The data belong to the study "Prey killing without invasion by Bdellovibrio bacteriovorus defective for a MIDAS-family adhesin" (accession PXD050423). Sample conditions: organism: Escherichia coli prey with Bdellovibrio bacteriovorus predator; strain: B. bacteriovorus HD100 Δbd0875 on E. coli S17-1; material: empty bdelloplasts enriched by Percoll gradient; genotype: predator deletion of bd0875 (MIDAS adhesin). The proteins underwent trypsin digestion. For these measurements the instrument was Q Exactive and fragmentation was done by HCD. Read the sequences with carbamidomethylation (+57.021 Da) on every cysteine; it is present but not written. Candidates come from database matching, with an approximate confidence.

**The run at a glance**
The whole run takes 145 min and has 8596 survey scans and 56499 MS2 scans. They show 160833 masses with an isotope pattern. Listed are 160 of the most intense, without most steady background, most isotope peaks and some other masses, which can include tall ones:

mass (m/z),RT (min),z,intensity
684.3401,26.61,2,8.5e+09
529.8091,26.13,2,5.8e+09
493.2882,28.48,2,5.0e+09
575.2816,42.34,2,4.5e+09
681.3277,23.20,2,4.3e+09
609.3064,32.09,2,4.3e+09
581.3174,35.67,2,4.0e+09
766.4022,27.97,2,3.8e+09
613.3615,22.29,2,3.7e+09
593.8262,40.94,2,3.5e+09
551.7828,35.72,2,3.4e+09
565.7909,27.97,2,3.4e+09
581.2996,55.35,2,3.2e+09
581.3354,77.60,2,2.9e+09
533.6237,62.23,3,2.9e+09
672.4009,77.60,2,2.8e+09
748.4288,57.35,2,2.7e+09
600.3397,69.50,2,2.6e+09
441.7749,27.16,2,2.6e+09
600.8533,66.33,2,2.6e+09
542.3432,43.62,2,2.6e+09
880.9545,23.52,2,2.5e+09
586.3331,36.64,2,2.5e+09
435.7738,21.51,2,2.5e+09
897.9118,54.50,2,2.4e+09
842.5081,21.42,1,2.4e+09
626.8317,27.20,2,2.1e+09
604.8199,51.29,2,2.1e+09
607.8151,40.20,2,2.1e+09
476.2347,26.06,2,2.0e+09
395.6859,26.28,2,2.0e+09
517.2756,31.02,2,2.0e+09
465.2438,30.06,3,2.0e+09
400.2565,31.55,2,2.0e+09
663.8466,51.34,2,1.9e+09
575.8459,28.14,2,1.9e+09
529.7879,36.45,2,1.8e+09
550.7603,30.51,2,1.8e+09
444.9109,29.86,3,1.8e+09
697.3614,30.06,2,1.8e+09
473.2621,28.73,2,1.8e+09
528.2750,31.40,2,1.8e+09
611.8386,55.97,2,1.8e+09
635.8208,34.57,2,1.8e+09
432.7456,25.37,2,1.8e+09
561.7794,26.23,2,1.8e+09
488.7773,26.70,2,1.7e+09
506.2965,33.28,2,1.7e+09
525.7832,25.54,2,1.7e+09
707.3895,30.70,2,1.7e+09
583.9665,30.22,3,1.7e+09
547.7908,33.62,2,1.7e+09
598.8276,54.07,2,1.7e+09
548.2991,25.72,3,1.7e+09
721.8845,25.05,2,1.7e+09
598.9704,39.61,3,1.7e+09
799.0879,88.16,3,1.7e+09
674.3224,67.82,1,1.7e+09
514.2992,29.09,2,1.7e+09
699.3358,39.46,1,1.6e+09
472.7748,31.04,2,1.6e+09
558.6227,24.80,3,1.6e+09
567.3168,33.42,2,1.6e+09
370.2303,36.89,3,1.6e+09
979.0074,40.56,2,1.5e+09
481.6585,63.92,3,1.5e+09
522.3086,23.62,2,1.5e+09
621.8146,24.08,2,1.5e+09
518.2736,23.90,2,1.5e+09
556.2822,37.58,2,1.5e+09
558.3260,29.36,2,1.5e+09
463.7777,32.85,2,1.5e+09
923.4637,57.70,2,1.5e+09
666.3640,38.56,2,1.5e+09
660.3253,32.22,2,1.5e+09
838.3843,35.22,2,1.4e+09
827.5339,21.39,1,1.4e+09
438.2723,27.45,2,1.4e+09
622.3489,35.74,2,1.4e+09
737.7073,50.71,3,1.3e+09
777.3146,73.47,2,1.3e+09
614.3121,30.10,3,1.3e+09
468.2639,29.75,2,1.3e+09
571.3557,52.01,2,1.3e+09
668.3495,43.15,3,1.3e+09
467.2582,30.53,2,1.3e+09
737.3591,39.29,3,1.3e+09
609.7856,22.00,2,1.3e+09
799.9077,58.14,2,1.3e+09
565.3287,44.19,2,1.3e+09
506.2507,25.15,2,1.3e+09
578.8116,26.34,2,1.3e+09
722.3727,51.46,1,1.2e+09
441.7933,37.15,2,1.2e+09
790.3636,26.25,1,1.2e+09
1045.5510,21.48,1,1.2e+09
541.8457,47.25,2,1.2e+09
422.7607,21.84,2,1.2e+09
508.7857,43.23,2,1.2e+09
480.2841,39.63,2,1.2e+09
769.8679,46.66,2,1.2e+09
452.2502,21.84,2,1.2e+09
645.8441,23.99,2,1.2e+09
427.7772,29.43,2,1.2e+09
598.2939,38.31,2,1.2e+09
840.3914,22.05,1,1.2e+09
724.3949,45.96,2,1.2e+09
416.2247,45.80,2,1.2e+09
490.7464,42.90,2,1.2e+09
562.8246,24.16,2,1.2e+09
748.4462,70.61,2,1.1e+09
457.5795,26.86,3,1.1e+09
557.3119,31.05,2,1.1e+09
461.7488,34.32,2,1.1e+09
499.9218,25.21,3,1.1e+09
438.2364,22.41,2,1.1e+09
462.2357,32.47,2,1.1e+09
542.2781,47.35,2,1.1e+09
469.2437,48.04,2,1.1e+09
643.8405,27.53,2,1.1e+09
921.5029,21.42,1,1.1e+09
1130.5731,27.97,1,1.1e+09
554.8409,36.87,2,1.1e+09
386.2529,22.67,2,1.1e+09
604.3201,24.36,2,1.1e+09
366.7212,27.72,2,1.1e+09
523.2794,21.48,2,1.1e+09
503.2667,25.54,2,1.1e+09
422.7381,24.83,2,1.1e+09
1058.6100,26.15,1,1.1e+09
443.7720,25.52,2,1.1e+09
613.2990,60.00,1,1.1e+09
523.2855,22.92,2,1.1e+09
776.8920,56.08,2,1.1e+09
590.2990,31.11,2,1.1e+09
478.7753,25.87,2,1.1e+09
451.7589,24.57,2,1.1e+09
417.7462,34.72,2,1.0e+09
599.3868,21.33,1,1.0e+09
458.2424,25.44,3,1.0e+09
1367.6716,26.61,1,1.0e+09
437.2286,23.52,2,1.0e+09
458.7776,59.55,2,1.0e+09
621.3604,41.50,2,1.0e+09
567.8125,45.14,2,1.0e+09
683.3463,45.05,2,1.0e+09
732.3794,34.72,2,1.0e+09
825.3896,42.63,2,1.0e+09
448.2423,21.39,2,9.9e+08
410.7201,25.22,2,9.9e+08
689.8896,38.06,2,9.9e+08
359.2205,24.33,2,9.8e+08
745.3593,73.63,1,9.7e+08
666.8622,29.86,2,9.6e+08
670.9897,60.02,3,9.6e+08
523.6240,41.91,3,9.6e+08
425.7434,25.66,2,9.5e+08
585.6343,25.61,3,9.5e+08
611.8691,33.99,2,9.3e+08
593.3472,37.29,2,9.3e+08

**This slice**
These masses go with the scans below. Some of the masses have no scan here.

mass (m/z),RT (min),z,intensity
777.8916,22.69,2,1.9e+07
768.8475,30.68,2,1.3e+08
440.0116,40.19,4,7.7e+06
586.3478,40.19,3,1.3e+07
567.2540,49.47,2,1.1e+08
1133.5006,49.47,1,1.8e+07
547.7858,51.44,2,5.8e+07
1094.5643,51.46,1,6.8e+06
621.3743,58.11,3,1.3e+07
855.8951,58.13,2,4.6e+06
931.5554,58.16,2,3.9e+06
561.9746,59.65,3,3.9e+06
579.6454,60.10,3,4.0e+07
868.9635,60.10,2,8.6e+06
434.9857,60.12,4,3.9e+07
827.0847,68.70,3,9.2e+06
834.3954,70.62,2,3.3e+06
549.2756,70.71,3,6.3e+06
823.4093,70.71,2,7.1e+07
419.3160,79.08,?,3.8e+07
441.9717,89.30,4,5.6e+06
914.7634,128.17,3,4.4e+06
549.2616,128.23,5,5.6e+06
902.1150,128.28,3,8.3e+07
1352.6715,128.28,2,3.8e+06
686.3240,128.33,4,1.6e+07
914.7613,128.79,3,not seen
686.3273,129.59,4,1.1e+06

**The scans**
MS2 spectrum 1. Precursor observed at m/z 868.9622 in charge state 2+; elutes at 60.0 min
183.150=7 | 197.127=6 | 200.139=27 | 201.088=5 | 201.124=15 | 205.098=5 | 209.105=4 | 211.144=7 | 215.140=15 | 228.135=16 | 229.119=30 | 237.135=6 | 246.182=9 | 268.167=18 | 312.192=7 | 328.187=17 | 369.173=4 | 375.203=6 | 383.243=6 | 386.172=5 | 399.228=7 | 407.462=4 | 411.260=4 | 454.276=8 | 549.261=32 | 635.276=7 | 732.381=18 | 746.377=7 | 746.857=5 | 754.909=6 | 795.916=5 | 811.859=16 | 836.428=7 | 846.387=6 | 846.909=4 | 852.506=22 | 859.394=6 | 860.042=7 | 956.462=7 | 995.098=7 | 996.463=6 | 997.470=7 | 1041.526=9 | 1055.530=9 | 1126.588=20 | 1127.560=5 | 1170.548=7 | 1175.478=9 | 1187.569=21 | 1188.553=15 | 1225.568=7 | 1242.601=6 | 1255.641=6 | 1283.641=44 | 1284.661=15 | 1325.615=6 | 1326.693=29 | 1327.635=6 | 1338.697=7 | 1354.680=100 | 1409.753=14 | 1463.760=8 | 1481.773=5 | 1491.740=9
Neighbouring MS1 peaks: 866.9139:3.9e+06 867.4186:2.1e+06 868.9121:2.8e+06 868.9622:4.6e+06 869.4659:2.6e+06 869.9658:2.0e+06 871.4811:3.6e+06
Proposed peptide: IDVAEELDRLEAHVK (confidence 99%)
Peak assignments: 1354.680 -> b12; 1283.641 -> b11; 229.119 -> b2; 1326.693 -> a12; 852.506 -> y7; 328.187 -> b3; 201.124 -> a2; 1409.753 -> y12; 1491.740 -> b13; 246.182 -> y2; 1041.526 -> b9; 454.276 -> y4; 1463.760 -> a13; 746.377 -> b13²⁺; 1338.697 -> y11; 399.228 -> b4; 237.135 -> internal HV; 754.909 -> y13²⁺; 383.243 -> y3; 795.916 -> b14²⁺; 201.088 -> internal AE; 209.105 -> internal AH

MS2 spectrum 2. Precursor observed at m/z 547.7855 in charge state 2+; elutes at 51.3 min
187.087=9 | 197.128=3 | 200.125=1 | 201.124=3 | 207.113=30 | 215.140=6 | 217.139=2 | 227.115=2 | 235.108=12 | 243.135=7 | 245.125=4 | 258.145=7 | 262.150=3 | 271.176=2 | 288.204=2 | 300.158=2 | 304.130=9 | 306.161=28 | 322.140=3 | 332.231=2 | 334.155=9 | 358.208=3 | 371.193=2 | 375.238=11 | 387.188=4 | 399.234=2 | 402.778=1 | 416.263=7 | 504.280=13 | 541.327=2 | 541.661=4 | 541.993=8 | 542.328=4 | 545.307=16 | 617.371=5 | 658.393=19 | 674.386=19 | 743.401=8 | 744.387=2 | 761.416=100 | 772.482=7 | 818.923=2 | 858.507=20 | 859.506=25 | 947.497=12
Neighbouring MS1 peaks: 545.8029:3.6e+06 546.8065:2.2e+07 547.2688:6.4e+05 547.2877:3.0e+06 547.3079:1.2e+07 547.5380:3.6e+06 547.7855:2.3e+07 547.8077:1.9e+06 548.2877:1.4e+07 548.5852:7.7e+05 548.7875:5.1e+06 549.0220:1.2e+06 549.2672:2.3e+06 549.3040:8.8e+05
Proposed peptide: FWSGIELSR (confidence 99%)
Peak assignments: 761.416 -> y7; 306.161 -> a2; 674.386 -> y6; 504.280 -> y4; 947.497 -> y8; 375.238 -> y3; 334.155 -> b2; 743.401 -> y7-H2O; 243.135 -> internal IE; 258.145 -> internal SGI; 215.140 -> internal IE-CO; 617.371 -> y5; 387.188 -> internal SGIE; 245.125 -> y2-NH3; 262.150 -> y2; 201.124 -> internal LS; 358.208 -> y3-NH3; 744.387 -> y7-NH3; 300.158 -> internal GIE
Probable second peptide in the scan: AYSLLEQLR, charge 2, m/z 546.81; its peaks: 235.108 -> b2; 288.204 -> y2; 322.140 -> b3; 416.263 -> y3; 545.307 -> y4; 658.393 -> y5; 858.507 -> y7

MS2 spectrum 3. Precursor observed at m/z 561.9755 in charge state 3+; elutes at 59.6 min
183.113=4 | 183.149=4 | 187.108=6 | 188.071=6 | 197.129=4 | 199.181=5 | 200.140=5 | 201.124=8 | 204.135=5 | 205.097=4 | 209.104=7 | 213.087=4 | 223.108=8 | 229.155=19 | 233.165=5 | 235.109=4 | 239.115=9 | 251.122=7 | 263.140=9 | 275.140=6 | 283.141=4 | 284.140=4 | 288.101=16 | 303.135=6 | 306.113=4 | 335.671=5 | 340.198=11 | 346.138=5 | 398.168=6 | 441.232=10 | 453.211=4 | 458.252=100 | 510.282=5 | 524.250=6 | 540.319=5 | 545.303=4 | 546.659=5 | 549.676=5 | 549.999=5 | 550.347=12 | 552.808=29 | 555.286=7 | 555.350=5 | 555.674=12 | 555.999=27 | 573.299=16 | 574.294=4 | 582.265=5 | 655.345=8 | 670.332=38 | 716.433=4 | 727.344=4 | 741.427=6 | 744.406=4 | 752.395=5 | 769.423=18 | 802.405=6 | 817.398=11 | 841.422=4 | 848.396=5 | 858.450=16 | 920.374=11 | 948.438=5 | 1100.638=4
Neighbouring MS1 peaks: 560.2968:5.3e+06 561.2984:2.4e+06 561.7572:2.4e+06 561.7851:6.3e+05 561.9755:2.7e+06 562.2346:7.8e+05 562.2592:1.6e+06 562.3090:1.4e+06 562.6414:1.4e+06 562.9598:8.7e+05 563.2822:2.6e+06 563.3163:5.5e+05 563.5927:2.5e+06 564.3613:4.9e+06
Proposed peptide: KVSGNSPVIFDVTHAL (confidence 85%) / something else (confidence 15%)
Peak assignments: 458.252 -> y8²⁺; 769.423 -> b8; 573.299 -> b6; 340.198 -> y3; 655.345 -> y6; 555.286 -> b6-H2O; 802.405 -> y7; 741.427 -> a8; 540.319 -> y5; 346.138 -> internal SGNS; 752.395 -> b8-NH3; 545.303 -> a6; 453.211 -> internal DVTH

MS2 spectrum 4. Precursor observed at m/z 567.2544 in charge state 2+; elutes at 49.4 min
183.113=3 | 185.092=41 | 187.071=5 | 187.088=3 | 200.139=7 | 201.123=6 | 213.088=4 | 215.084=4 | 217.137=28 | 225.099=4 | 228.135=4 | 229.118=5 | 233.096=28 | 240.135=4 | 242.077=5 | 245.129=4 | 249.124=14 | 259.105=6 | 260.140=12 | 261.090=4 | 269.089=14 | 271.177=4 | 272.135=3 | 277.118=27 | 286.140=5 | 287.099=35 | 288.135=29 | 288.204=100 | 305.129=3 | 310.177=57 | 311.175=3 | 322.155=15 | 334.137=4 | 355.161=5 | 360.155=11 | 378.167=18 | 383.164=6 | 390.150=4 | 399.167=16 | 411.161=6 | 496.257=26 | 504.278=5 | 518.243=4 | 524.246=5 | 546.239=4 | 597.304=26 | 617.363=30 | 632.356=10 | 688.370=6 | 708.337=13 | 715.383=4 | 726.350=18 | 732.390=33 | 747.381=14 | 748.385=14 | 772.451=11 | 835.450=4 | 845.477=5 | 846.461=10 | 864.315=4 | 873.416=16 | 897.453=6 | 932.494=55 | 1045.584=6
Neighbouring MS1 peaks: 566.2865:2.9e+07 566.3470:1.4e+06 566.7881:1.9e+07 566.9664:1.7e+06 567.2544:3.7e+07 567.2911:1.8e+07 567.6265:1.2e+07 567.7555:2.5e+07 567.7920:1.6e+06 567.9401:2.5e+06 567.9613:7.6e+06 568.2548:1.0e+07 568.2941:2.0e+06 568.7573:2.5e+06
Proposed peptide: EMFETWYK (confidence 99%)
Peak assignments: 310.177 -> y2; 233.096 -> a2; 597.304 -> y4; 496.257 -> y3; 378.167 -> internal FET; 726.350 -> y5; 873.416 -> y6; 708.337 -> y5-H2O; 360.155 -> internal FET-H2O; 355.161 -> y5-NH3²⁺; 261.090 -> b2; 390.150 -> b3-H2O

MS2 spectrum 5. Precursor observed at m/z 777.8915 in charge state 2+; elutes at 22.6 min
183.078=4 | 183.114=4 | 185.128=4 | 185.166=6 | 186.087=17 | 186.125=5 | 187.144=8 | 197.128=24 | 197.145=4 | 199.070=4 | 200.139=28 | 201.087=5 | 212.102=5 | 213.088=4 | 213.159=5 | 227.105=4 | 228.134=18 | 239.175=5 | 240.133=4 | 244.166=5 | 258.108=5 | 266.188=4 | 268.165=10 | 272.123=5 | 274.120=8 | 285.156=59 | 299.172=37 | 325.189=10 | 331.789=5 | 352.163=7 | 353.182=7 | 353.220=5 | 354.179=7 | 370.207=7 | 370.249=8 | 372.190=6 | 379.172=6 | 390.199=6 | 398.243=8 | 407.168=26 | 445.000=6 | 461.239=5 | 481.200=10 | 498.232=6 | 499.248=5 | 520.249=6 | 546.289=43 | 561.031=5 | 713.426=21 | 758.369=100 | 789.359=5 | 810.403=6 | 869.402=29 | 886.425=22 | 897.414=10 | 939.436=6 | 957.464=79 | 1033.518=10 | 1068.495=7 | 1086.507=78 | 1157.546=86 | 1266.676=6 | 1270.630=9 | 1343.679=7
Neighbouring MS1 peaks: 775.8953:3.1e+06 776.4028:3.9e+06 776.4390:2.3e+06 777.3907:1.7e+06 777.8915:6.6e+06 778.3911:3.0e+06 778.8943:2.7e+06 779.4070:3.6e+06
Proposed peptide: VANLAEAQPDREIE (confidence 99%)
Peak assignments: 758.369 -> y6; 1157.546 -> y10; 957.464 -> y8; 1086.507 -> y9; 285.156 -> b3; 546.289 -> y4; 299.172 -> internal ANL; 869.402 -> y7-NH3; 200.139 -> internal NL-CO; 886.425 -> y7; 228.134 -> internal NL; 186.087 -> internal AN; 1270.630 -> y11; 398.243 -> b4; 1068.495 -> y9-H2O; 370.207 -> internal ANLA; 498.232 -> internal PDRE; 272.123 -> internal AEA; 201.087 -> internal AE; 185.128 -> internal LA; 183.078 -> internal AE-H2O; 213.088 -> internal PD

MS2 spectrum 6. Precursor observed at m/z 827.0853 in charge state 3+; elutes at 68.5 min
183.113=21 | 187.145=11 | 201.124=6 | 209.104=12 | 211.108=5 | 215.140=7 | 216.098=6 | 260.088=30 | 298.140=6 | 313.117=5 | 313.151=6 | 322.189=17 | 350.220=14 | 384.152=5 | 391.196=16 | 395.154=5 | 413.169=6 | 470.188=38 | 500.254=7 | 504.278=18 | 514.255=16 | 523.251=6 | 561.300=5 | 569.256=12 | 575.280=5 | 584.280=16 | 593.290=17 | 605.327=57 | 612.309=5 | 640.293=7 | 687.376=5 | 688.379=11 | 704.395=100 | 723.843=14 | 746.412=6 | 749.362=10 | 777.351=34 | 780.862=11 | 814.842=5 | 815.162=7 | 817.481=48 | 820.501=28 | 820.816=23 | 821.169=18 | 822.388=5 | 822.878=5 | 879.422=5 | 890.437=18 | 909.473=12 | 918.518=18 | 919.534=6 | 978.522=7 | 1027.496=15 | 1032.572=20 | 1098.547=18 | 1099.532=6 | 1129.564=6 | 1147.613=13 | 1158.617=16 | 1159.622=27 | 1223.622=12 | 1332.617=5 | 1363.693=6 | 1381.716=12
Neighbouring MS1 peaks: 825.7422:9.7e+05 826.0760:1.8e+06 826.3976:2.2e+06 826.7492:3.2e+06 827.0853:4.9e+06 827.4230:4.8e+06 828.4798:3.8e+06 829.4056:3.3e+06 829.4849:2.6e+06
Proposed peptide: LVHPDALYMGVGGTYDVFTGHVK as its M+3 isotope (confidence 60%) / something else (confidence 40%)
Peak assignments: 350.220 -> b3; 909.473 -> b8; 1223.622 -> y11; 688.379 -> y6; 746.412 -> b7; 612.309 -> y11²⁺; 575.280 -> y10-NH3²⁺

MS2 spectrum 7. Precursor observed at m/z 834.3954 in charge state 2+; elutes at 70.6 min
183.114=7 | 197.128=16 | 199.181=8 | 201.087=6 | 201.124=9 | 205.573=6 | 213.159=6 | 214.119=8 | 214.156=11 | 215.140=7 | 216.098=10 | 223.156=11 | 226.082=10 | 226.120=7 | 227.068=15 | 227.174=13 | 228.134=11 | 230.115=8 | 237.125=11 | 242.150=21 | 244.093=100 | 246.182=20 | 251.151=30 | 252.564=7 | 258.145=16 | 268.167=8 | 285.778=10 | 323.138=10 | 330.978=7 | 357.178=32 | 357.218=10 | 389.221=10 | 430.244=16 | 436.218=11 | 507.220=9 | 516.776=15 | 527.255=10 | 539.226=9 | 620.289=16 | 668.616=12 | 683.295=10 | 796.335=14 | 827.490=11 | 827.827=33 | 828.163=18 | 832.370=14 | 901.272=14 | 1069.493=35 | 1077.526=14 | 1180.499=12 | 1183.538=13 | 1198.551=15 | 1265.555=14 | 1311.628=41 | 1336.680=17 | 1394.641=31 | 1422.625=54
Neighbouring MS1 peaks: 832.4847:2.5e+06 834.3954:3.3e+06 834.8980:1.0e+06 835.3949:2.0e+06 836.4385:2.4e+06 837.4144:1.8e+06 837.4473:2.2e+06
Proposed peptide: DQLLENLQEGMEVK + a sodium ion in place of a proton (+21.982 Da) (site open) (confidence 40%) / something else (confidence 60%)
Peak assignments: 244.093 -> b2; 1422.625 -> b12; 1311.628 -> y11; 1069.493 -> y9; 357.178 -> b3; 246.182 -> y2; 1198.551 -> y10; 227.068 -> b2-NH3; 357.218 -> y3-H2O; 216.098 -> a2; 226.082 -> b2-H2O; 507.220 -> internal NLQE(na)

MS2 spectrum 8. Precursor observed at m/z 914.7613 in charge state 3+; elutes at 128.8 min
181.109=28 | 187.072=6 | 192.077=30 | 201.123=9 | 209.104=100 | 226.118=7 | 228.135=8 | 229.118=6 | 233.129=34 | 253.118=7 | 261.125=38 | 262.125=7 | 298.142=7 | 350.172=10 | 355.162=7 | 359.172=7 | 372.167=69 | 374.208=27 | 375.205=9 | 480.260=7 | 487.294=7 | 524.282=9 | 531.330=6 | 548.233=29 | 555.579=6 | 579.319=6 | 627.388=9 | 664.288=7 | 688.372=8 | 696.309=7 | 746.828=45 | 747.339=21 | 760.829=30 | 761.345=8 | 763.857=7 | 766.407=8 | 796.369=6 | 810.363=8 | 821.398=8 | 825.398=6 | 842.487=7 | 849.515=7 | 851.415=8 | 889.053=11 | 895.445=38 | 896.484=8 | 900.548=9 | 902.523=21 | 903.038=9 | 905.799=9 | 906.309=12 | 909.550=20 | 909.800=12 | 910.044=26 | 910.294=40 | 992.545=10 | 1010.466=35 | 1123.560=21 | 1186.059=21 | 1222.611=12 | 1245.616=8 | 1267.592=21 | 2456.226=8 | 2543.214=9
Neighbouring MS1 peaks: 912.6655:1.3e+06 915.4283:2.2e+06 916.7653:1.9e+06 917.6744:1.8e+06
Proposed peptide: AHYVLMNVEAPQEVIDELETTFR with a calcium ion in place of two protons (+37.947 Da) (unlocalised) (confidence 40%) / something else (confidence 60%)
Peak assignments: 209.104 -> b2; 372.167 -> b3; 895.445 -> y7; 760.829 -> b13²⁺; 548.233 -> b9²⁺; 181.109 -> a2; 1186.059 -> y20²⁺; 1267.592 -> y21²⁺; 1123.560 -> y9; 350.172 -> internal TTF; 524.282 -> y4; 201.123 -> internal EV-CO; 766.407 -> y6; 810.363 -> b14²⁺; 355.162 -> internal PQE; 226.118 -> internal PQ; 696.309 -> b12²⁺; 359.172 -> internal LMN; 229.118 -> internal EV

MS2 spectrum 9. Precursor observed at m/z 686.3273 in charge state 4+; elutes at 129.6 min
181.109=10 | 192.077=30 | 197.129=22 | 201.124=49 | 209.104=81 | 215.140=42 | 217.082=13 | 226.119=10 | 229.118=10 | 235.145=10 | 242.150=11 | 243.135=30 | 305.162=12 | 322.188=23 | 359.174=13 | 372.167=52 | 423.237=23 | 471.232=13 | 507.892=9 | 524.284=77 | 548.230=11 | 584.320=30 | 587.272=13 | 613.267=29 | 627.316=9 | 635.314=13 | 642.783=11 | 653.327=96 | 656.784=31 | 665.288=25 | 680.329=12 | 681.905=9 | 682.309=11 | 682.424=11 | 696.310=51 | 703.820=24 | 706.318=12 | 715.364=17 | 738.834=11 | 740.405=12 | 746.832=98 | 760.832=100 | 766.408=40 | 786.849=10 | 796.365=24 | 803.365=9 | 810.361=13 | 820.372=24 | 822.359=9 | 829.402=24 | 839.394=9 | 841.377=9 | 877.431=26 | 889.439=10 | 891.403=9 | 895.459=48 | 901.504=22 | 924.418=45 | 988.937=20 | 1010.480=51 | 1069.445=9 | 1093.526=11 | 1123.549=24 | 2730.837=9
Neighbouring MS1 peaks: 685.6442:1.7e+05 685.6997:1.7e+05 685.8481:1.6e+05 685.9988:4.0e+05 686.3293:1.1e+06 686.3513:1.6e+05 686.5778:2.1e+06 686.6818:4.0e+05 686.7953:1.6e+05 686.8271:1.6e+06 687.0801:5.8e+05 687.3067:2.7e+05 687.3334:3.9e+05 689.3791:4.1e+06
Proposed peptide: AHYVLMNVEAPQEVIDELETTFR with a potassium ion in place of a proton (+37.956 Da); the site is not settled (confidence 90%)
Peak assignments: 760.832 -> b13²⁺; 653.327 -> y5; 209.104 -> b2; 524.284 -> y4; 372.167 -> b3; 696.310 -> b12²⁺; 1010.480 -> y8; 201.124 -> internal EV-CO; 895.459 -> y7; 924.418 -> b16²⁺; 215.140 -> internal EL-CO; 766.408 -> y6; 584.320 -> b5; 243.135 -> internal EL; 877.431 -> y7-H2O; 829.402 -> b7; 1123.549 -> y9; 322.188 -> y2; 423.237 -> y3; 988.937 -> b17²⁺; 715.364 -> b6; 471.232 -> b4; 635.314 -> y5-H2O; 359.174 -> internal LMN; 810.361 -> b14²⁺; 305.162 -> y2-NH3; 548.230 -> b9²⁺; 229.118 -> internal EV; 181.109 -> a2; 226.119 -> internal PQ

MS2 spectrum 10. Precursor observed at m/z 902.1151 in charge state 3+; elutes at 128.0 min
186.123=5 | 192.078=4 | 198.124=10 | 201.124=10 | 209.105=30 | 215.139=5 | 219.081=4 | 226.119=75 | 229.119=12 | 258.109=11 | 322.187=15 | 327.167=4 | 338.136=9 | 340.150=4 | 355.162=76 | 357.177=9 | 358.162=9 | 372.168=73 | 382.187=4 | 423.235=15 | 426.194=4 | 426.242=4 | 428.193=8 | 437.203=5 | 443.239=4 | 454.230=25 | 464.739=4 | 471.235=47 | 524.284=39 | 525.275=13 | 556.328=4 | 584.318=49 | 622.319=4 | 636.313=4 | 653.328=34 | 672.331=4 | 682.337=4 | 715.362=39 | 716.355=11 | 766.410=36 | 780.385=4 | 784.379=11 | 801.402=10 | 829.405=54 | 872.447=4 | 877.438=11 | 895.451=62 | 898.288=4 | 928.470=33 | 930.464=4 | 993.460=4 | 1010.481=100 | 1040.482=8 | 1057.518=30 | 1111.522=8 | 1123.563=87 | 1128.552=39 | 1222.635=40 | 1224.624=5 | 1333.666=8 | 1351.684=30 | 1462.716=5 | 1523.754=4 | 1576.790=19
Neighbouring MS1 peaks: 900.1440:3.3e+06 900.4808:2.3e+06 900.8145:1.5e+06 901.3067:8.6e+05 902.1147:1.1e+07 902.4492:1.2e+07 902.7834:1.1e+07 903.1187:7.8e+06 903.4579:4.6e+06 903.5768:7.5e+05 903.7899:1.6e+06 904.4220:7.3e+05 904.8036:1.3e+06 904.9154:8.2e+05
Compared with scan 9, the neutral mass is about 37.96 Da lighter. Shared peaks include scan 9's y2, y3, y4, y5, y6, y7, y8 and y9.
Proposed peptide: AHYVLMNVEAPQEVIDELETTFR (confidence 99%)
Peak assignments: 1010.481 -> y8; 1123.563 -> y9; 355.162 -> internal PQE; 226.119 -> internal PQ; 372.168 -> b3; 895.451 -> y7; 829.405 -> b7; 584.318 -> b5; 471.235 -> b4; 1222.635 -> y10; 715.362 -> b6; 1128.552 -> b10; 524.284 -> y4; 766.410 -> y6; 653.328 -> y5; 928.470 -> b8; 1351.684 -> y11; 209.105 -> b2; 1057.518 -> b9; 454.230 -> internal PQEV; 1576.790 -> y13; 322.187 -> y2; 423.235 -> y3; 229.119 -> internal VE; 877.438 -> y7-H2O; 258.109 -> internal QE; 201.124 -> internal VE-CO; 198.124 -> internal PQ-CO; 358.162 -> internal IDE; 357.177 -> internal QEV; 1111.522 -> b10-NH3; 1333.666 -> y11-H2O; 1040.482 -> b9-NH3; 1462.716 -> y12-NH3; 556.328 -> a5; 464.739 -> b8²⁺; 682.337 -> internal PQEVID; 993.460 -> y8-NH3; 780.385 -> y13-NH3²⁺; 340.150 -> internal IDE-H2O; 327.167 -> y5²⁺; 443.239 -> a4

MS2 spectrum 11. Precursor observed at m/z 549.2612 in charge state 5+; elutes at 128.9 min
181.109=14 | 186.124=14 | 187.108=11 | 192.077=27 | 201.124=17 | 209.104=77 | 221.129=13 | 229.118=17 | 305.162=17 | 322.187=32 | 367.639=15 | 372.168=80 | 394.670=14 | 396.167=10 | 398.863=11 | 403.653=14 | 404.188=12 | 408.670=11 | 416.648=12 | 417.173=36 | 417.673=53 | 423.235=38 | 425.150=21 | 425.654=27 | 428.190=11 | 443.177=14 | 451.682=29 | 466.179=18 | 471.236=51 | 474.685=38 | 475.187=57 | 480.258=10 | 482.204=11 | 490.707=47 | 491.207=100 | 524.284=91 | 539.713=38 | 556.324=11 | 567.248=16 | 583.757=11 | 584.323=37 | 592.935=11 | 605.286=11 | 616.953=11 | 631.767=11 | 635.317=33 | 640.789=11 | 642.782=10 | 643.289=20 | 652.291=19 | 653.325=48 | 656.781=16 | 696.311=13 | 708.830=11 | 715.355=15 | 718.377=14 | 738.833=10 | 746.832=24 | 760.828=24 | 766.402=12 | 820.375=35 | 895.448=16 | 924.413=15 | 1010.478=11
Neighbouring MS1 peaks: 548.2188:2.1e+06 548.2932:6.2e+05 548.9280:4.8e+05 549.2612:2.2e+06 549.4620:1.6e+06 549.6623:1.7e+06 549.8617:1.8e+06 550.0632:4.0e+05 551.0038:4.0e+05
Relative to scan 10, this peptide measures about 37.95 Da heavier. Shared peaks include that scan's b6, y2, y3, y4, y5, y6, y7 and y8.
Proposed peptide: AHYVLMNVEAPQEVIDELETTFR with a calcium ion in place of two protons (+37.947 Da); the site is not settled (confidence 90%)
Peak assignments: 524.284 -> y4; 372.168 -> b3; 209.104 -> b2; 471.236 -> b4; 653.325 -> y5; 423.235 -> y3; 539.713 -> b9-NH3²⁺; 584.323 -> b5; 635.317 -> y5-H2O; 322.187 -> y2; 760.828 -> b13²⁺; 201.124 -> internal EV-CO; 229.118 -> internal EV; 305.162 -> y2-NH3; 895.448 -> y7; 715.355 -> b6; 924.413 -> b16²⁺; 181.109 -> a2; 696.311 -> b12²⁺; 766.402 -> y6; 1010.478 -> y8; 556.324 -> a5; 583.757 -> b10²⁺

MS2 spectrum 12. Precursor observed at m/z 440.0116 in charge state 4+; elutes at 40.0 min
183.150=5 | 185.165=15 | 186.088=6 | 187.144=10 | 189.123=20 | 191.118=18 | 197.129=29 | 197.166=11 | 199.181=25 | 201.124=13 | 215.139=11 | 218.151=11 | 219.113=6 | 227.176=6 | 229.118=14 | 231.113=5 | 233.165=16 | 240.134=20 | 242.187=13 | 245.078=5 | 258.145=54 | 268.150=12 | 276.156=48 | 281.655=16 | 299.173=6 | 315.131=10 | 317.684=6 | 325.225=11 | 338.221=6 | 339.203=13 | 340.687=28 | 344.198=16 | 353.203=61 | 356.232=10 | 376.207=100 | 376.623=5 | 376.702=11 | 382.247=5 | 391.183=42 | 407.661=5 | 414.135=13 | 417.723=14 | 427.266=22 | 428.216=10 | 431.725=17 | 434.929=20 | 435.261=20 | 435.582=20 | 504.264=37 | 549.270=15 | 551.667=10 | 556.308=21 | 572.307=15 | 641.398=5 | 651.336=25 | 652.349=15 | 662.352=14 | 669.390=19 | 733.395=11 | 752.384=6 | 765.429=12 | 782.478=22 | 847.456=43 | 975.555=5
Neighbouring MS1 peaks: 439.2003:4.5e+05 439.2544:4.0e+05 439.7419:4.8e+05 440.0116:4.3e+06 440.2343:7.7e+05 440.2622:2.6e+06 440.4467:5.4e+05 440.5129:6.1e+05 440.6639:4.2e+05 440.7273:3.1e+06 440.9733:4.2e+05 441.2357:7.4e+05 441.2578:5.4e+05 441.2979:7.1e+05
Proposed peptide: KLNAEIIKPVFLDEK (confidence 99%)
Peak assignments: 258.145 -> y2-H2O; 276.156 -> y2; 847.456 -> y7; 391.183 -> y3; 504.264 -> y4; 651.336 -> y5; 782.478 -> b7; 427.266 -> b4; 556.308 -> b5; 669.390 -> b6; 344.198 -> internal PVF; 572.307 -> internal PVFLD; 339.203 -> b3-NH3; 242.187 -> b2; 325.225 -> internal KPV; 428.216 -> internal LNAE; 315.131 -> internal NAE; 356.232 -> b3; 299.173 -> internal LNA; 338.221 -> b3-H2O; 975.555 -> y8; 641.398 -> a6

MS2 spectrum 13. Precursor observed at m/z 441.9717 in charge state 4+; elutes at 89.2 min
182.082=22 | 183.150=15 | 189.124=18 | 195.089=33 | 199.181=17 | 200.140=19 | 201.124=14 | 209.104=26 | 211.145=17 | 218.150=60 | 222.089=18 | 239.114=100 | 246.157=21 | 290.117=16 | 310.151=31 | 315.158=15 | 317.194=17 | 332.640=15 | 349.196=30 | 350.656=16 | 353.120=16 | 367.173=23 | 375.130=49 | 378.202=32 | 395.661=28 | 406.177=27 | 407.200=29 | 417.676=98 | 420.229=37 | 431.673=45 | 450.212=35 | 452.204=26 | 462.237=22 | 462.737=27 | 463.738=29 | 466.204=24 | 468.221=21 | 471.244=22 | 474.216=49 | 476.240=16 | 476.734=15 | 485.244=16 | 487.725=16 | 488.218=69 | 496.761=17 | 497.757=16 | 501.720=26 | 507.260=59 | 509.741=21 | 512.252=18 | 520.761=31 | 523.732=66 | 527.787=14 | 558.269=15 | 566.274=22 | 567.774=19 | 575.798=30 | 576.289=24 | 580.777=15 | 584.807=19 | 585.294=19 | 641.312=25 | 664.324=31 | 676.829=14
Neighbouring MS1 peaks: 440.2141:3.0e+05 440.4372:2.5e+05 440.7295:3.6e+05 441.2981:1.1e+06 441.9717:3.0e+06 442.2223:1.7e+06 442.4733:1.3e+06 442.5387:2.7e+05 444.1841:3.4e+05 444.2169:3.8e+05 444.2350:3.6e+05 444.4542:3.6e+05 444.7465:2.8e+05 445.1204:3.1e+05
Proposed peptide: unidentified

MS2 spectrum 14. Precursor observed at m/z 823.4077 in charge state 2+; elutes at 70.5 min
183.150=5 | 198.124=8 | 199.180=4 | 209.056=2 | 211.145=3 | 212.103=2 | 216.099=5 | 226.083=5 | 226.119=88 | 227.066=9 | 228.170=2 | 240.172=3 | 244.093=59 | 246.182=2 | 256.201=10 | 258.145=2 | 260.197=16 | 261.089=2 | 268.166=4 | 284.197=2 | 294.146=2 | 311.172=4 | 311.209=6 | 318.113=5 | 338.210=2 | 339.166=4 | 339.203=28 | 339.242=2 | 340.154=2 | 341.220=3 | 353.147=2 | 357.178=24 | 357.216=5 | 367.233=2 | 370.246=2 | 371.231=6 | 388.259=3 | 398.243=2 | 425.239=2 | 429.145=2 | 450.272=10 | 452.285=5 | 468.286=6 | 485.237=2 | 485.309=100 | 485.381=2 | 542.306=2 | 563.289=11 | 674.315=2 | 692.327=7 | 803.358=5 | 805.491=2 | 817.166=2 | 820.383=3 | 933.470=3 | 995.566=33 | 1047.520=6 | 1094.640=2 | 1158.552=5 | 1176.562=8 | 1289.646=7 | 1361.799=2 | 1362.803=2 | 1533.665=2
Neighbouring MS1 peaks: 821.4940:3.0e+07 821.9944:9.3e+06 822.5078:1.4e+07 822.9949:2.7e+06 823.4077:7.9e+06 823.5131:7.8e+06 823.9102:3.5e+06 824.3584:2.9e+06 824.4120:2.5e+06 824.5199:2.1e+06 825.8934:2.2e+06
Proposed peptide: DQLLENLQEGMEVK (confidence 99%)
Peak assignments: 244.093 -> b2; 357.178 -> b3; 563.289 -> y5; 227.066 -> b2-NH3; 1176.562 -> y10; 1289.646 -> y11; 692.327 -> y6; 1047.520 -> y9; 226.083 -> b2-H2O; 803.358 -> y7-NH3; 216.099 -> a2; 1158.552 -> y10-H2O; 357.216 -> y3-H2O; 318.113 -> internal EGM; 339.166 -> b3-H2O; 933.470 -> y8; 820.383 -> y7; 246.182 -> y2; 485.237 -> internal ENLQ; 340.154 -> b3-NH3; 228.170 -> y2-H2O; 674.315 -> y6-H2O

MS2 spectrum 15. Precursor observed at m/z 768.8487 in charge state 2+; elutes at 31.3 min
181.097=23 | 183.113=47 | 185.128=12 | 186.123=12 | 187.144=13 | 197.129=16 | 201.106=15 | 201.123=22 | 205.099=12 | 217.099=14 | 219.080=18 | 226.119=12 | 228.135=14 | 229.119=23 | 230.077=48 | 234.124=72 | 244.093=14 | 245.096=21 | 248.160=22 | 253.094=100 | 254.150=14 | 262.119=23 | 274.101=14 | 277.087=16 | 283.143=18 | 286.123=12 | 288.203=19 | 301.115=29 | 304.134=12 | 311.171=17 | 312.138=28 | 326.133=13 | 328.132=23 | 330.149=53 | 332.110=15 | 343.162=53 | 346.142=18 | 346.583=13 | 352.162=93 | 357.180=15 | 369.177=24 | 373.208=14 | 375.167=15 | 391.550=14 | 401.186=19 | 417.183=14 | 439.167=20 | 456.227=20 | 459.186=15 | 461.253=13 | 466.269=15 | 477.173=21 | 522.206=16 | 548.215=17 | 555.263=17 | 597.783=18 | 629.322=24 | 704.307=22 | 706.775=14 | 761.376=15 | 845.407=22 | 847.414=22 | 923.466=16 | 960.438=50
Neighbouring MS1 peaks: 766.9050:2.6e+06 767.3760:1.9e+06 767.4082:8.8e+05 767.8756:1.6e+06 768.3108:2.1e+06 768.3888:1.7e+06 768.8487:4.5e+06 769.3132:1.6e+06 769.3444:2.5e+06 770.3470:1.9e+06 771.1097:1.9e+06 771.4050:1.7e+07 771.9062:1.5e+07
Proposed peptide: INDAYDSEYFATK (confidence 80%) / something else (confidence 20%)
Peak assignments: 343.162 -> b3; 960.438 -> y8; 629.322 -> y5; 248.160 -> y2; 845.407 -> y7; 466.269 -> y4; 228.135 -> b2; 326.133 -> b3-NH3

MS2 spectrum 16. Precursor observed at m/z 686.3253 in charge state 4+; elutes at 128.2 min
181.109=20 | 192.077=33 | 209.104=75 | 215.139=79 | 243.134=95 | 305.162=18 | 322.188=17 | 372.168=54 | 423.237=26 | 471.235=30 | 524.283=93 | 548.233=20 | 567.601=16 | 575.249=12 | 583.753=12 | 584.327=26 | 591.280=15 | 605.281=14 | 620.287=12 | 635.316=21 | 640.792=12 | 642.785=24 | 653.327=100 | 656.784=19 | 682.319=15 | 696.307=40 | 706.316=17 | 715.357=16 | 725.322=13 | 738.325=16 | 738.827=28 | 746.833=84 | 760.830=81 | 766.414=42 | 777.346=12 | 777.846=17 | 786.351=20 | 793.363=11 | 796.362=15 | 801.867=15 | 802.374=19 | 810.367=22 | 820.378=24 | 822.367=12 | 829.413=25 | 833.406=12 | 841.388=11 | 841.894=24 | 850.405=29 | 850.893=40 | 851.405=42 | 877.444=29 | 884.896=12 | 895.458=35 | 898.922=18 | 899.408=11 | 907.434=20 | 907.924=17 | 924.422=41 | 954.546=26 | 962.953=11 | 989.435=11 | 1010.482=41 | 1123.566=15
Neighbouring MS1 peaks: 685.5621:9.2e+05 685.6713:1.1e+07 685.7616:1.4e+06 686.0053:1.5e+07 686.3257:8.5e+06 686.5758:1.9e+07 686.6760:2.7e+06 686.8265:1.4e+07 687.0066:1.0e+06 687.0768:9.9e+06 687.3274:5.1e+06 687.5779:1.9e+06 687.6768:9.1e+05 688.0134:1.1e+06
The same neutral mass as scan 11, in a different charge state. Shared peaks include scan 11's b16²⁺, y2, y3, y4, y5, y6, y7 and y8.
Proposed peptide: AHYVLMNVEAPQEVIDELETTFR with a calcium ion in place of two protons (+37.947 Da); the site is not settled (confidence 90%)
Peak assignments: 653.327 -> y5; 243.134 -> internal EL; 524.283 -> y4; 760.830 -> b13²⁺; 215.139 -> internal EL-CO; 209.104 -> b2; 372.168 -> b3; 766.414 -> y6; 924.422 -> b16²⁺; 1010.482 -> y8; 696.307 -> b12²⁺; 895.458 -> y7; 471.235 -> b4; 877.444 -> y7-H2O; 423.237 -> y3; 584.327 -> b5; 829.413 -> b7; 810.367 -> b14²⁺; 635.316 -> y5-H2O; 181.109 -> a2; 548.233 -> b9²⁺; 305.162 -> y2-NH3; 898.922 -> y15-H2O²⁺; 322.188 -> y2; 907.924 -> y15²⁺; 715.357 -> b6; 1123.566 -> y9; 583.753 -> b10²⁺; 575.249 -> b10-NH3²⁺; 899.408 -> y15-NH3²⁺

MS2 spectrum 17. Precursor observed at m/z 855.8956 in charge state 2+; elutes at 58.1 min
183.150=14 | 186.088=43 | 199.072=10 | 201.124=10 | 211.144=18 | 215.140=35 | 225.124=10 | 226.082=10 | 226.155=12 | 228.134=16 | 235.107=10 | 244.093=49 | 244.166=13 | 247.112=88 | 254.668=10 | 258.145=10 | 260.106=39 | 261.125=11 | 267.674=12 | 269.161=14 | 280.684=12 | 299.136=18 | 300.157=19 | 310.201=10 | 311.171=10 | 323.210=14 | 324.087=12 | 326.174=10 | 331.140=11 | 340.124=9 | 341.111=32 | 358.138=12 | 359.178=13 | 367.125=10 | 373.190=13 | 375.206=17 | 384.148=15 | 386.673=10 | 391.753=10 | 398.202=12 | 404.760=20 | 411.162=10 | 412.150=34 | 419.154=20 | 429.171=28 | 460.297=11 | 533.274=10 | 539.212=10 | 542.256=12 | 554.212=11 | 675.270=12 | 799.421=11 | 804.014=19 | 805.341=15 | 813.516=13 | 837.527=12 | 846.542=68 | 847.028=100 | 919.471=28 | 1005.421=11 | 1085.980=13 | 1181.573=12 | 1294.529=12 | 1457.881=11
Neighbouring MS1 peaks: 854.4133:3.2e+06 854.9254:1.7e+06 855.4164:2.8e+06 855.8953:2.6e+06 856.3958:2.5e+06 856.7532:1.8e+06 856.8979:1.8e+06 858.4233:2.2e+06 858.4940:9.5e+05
Proposed peptide: NAGDAIMQVYDGTKPM (confidence 90%)
Peak assignments: 247.112 -> y2; 244.093 -> internal AGD; 186.088 -> b2; 412.150 -> b5-NH3; 341.111 -> b4-NH3; 429.171 -> b5; 300.157 -> internal DAI; 375.206 -> y3; 373.190 -> internal IMQ; 358.138 -> b4; 542.256 -> b6; 533.274 -> y5; 226.082 -> b3-NH3; 411.162 -> b5-H2O; 340.124 -> b4-H2O

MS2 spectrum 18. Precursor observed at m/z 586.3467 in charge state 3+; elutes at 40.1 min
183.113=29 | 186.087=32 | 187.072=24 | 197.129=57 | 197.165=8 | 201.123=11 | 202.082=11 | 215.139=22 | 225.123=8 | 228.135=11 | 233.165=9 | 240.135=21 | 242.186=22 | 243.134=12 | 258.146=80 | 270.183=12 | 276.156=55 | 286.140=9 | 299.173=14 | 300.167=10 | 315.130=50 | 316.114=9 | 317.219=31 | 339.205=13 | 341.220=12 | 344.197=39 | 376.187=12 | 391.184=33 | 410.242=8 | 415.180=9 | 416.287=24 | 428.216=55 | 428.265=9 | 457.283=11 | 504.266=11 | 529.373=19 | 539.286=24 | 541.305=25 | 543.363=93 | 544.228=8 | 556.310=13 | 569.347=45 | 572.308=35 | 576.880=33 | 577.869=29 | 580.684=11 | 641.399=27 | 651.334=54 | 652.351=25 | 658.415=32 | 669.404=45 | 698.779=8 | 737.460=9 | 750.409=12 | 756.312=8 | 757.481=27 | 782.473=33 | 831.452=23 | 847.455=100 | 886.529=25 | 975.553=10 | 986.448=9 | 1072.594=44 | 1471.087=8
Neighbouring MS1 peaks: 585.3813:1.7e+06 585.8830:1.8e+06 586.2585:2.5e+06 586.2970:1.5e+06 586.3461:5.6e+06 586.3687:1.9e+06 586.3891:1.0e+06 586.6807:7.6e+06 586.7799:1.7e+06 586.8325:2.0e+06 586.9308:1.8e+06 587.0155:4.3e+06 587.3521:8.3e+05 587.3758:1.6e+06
Same neutral mass as scan 12, at another charge and at about the same time. Recurring here: scan 12's b6, b7, y2, y3, y4, y5, y7 and y8.
Proposed peptide: KLNAEIIKPVFLDEK (confidence 99%)
Peak assignments: 847.455 -> y7; 258.146 -> y2-H2O; 428.216 -> internal LNAE; 276.156 -> y2; 651.334 -> y5; 315.130 -> internal NAE; 669.404 -> b6; 344.197 -> internal PVF; 572.308 -> internal PVFLD; 782.473 -> b7; 391.184 -> y3; 641.399 -> a6; 539.286 -> b5-NH3; 242.186 -> b2; 299.173 -> internal LNA; 556.310 -> b5; 339.205 -> b3-NH3; 376.187 -> internal FLD; 750.409 -> y6; 457.283 -> internal PVFL; 504.266 -> y4; 975.553 -> y8; 410.242 -> b4-NH3

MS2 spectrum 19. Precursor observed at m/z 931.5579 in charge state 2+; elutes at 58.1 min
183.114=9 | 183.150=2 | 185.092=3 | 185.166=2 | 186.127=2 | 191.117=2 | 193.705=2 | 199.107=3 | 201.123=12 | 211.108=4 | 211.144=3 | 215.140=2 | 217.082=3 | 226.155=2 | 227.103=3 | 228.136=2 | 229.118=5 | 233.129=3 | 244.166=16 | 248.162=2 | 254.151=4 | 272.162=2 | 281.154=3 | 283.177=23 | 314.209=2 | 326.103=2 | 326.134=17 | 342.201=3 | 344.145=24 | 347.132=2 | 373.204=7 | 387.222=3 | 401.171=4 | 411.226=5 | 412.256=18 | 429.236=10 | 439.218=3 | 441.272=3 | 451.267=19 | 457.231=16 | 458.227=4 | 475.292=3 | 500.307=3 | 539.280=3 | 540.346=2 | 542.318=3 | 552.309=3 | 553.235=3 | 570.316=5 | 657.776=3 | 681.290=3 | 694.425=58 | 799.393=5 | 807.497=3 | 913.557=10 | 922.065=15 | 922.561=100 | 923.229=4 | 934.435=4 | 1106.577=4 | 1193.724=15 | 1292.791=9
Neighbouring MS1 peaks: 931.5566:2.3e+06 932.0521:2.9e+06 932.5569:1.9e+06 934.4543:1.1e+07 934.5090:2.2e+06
Proposed peptide: EVDIIVTTALIPGKPAPK (confidence 99%)
Peak assignments: 922.561 -> parent-H2O²⁺; 694.425 -> y7; 344.145 -> b3; 283.177 -> internal PGK; 451.267 -> internal PGKPA; 412.256 -> y4; 326.134 -> b3-H2O; 244.166 -> y2; 457.231 -> b4; 1193.724 -> y12; 201.123 -> a2; 429.236 -> a4; 1292.791 -> y13; 229.118 -> b2; 570.316 -> b5; 211.108 -> b2-H2O; 439.218 -> b4-H2O; 211.144 -> internal IP; 441.272 -> internal VDII; 342.201 -> internal DII; 552.309 -> b5-H2O; 542.318 -> a5; 387.222 -> internal TTAL; 540.346 -> y5; 314.209 -> internal IVT; 226.155 -> y2-H2O; 183.150 -> internal IP-CO

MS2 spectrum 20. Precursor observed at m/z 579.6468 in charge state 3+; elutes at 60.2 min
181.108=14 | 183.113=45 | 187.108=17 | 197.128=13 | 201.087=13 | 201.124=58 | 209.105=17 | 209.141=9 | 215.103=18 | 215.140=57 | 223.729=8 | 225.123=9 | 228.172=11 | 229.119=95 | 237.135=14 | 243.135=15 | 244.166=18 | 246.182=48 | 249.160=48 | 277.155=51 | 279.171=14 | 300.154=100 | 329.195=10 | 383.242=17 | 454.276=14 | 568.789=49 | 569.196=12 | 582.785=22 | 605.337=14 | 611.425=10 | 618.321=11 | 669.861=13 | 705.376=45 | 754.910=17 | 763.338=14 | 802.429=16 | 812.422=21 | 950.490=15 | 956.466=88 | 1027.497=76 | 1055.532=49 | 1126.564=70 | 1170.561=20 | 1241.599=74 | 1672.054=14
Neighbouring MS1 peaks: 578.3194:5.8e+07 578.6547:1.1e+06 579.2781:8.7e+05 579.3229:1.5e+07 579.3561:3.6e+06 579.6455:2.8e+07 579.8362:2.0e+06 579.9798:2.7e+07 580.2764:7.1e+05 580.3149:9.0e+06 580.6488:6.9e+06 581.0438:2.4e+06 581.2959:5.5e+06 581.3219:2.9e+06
The same neutral mass as scan 1, in a different charge state and at about the same time. Shared peaks include scan 1's b2, y2, y3, y4 and y13²⁺.
Proposed peptide: IDVAEELDRLEAHVK (confidence 99%)
Peak assignments: 300.154 -> internal VAE; 229.119 -> b2; 201.124 -> a2; 246.182 -> y2; 705.376 -> y12²⁺; 812.422 -> y14²⁺; 754.910 -> y13²⁺; 383.242 -> y3; 454.276 -> y4; 605.337 -> y10²⁺; 669.861 -> y11²⁺; 228.172 -> y2-H2O

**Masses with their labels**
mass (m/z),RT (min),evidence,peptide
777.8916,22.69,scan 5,VANLAEAQPDREIE
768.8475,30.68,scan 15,INDAYDSEYFATK (uncertain)
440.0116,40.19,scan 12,KLNAEIIKPVFLDEK
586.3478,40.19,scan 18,KLNAEIIKPVFLDEK
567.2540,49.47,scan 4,EMFETWYK
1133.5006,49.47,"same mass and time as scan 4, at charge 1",EMFETWYK
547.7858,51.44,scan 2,FWSGIELSR
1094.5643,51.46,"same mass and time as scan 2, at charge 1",FWSGIELSR
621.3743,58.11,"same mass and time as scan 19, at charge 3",EVDIIVTTALIPGKPAPK
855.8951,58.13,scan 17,NAGDAIMQVYDGTKPM
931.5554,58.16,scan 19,EVDIIVTTALIPGKPAPK
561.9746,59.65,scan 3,KVSGNSPVIFDVTHAL
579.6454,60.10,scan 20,IDVAEELDRLEAHVK
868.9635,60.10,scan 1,IDVAEELDRLEAHVK
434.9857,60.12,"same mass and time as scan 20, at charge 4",IDVAEELDRLEAHVK
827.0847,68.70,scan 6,LVHPDALYMGVGGTYDVFTGHVK as its M+3 isotope (uncertain)
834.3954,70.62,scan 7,"DQLLENLQEGMEVK plus a sodium ion in place of a proton (+21.982 Da), site not determined (only a guess)"
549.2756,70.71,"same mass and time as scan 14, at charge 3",DQLLENLQEGMEVK
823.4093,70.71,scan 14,DQLLENLQEGMEVK
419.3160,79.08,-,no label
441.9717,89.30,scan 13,no label
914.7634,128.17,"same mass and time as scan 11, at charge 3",AHYVLMNVEAPQEVIDELETTFR with a calcium ion in place of two protons (+37.947 Da) (unlocalised)
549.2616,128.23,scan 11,AHYVLMNVEAPQEVIDELETTFR with a calcium ion in place of two protons (+37.947 Da); the site is not settled
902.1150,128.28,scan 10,AHYVLMNVEAPQEVIDELETTFR
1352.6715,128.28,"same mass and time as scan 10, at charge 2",AHYVLMNVEAPQEVIDELETTFR
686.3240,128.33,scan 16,AHYVLMNVEAPQEVIDELETTFR with a calcium ion in place of two protons (+37.947 Da); the site is not settled
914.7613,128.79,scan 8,AHYVLMNVEAPQEVIDELETTFR + a calcium ion in place of two protons (+37.947 Da) (site open) (only a guess)
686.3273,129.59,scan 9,"AHYVLMNVEAPQEVIDELETTFR, carrying a potassium ion in place of a proton (+37.956 Da) at an undetermined site"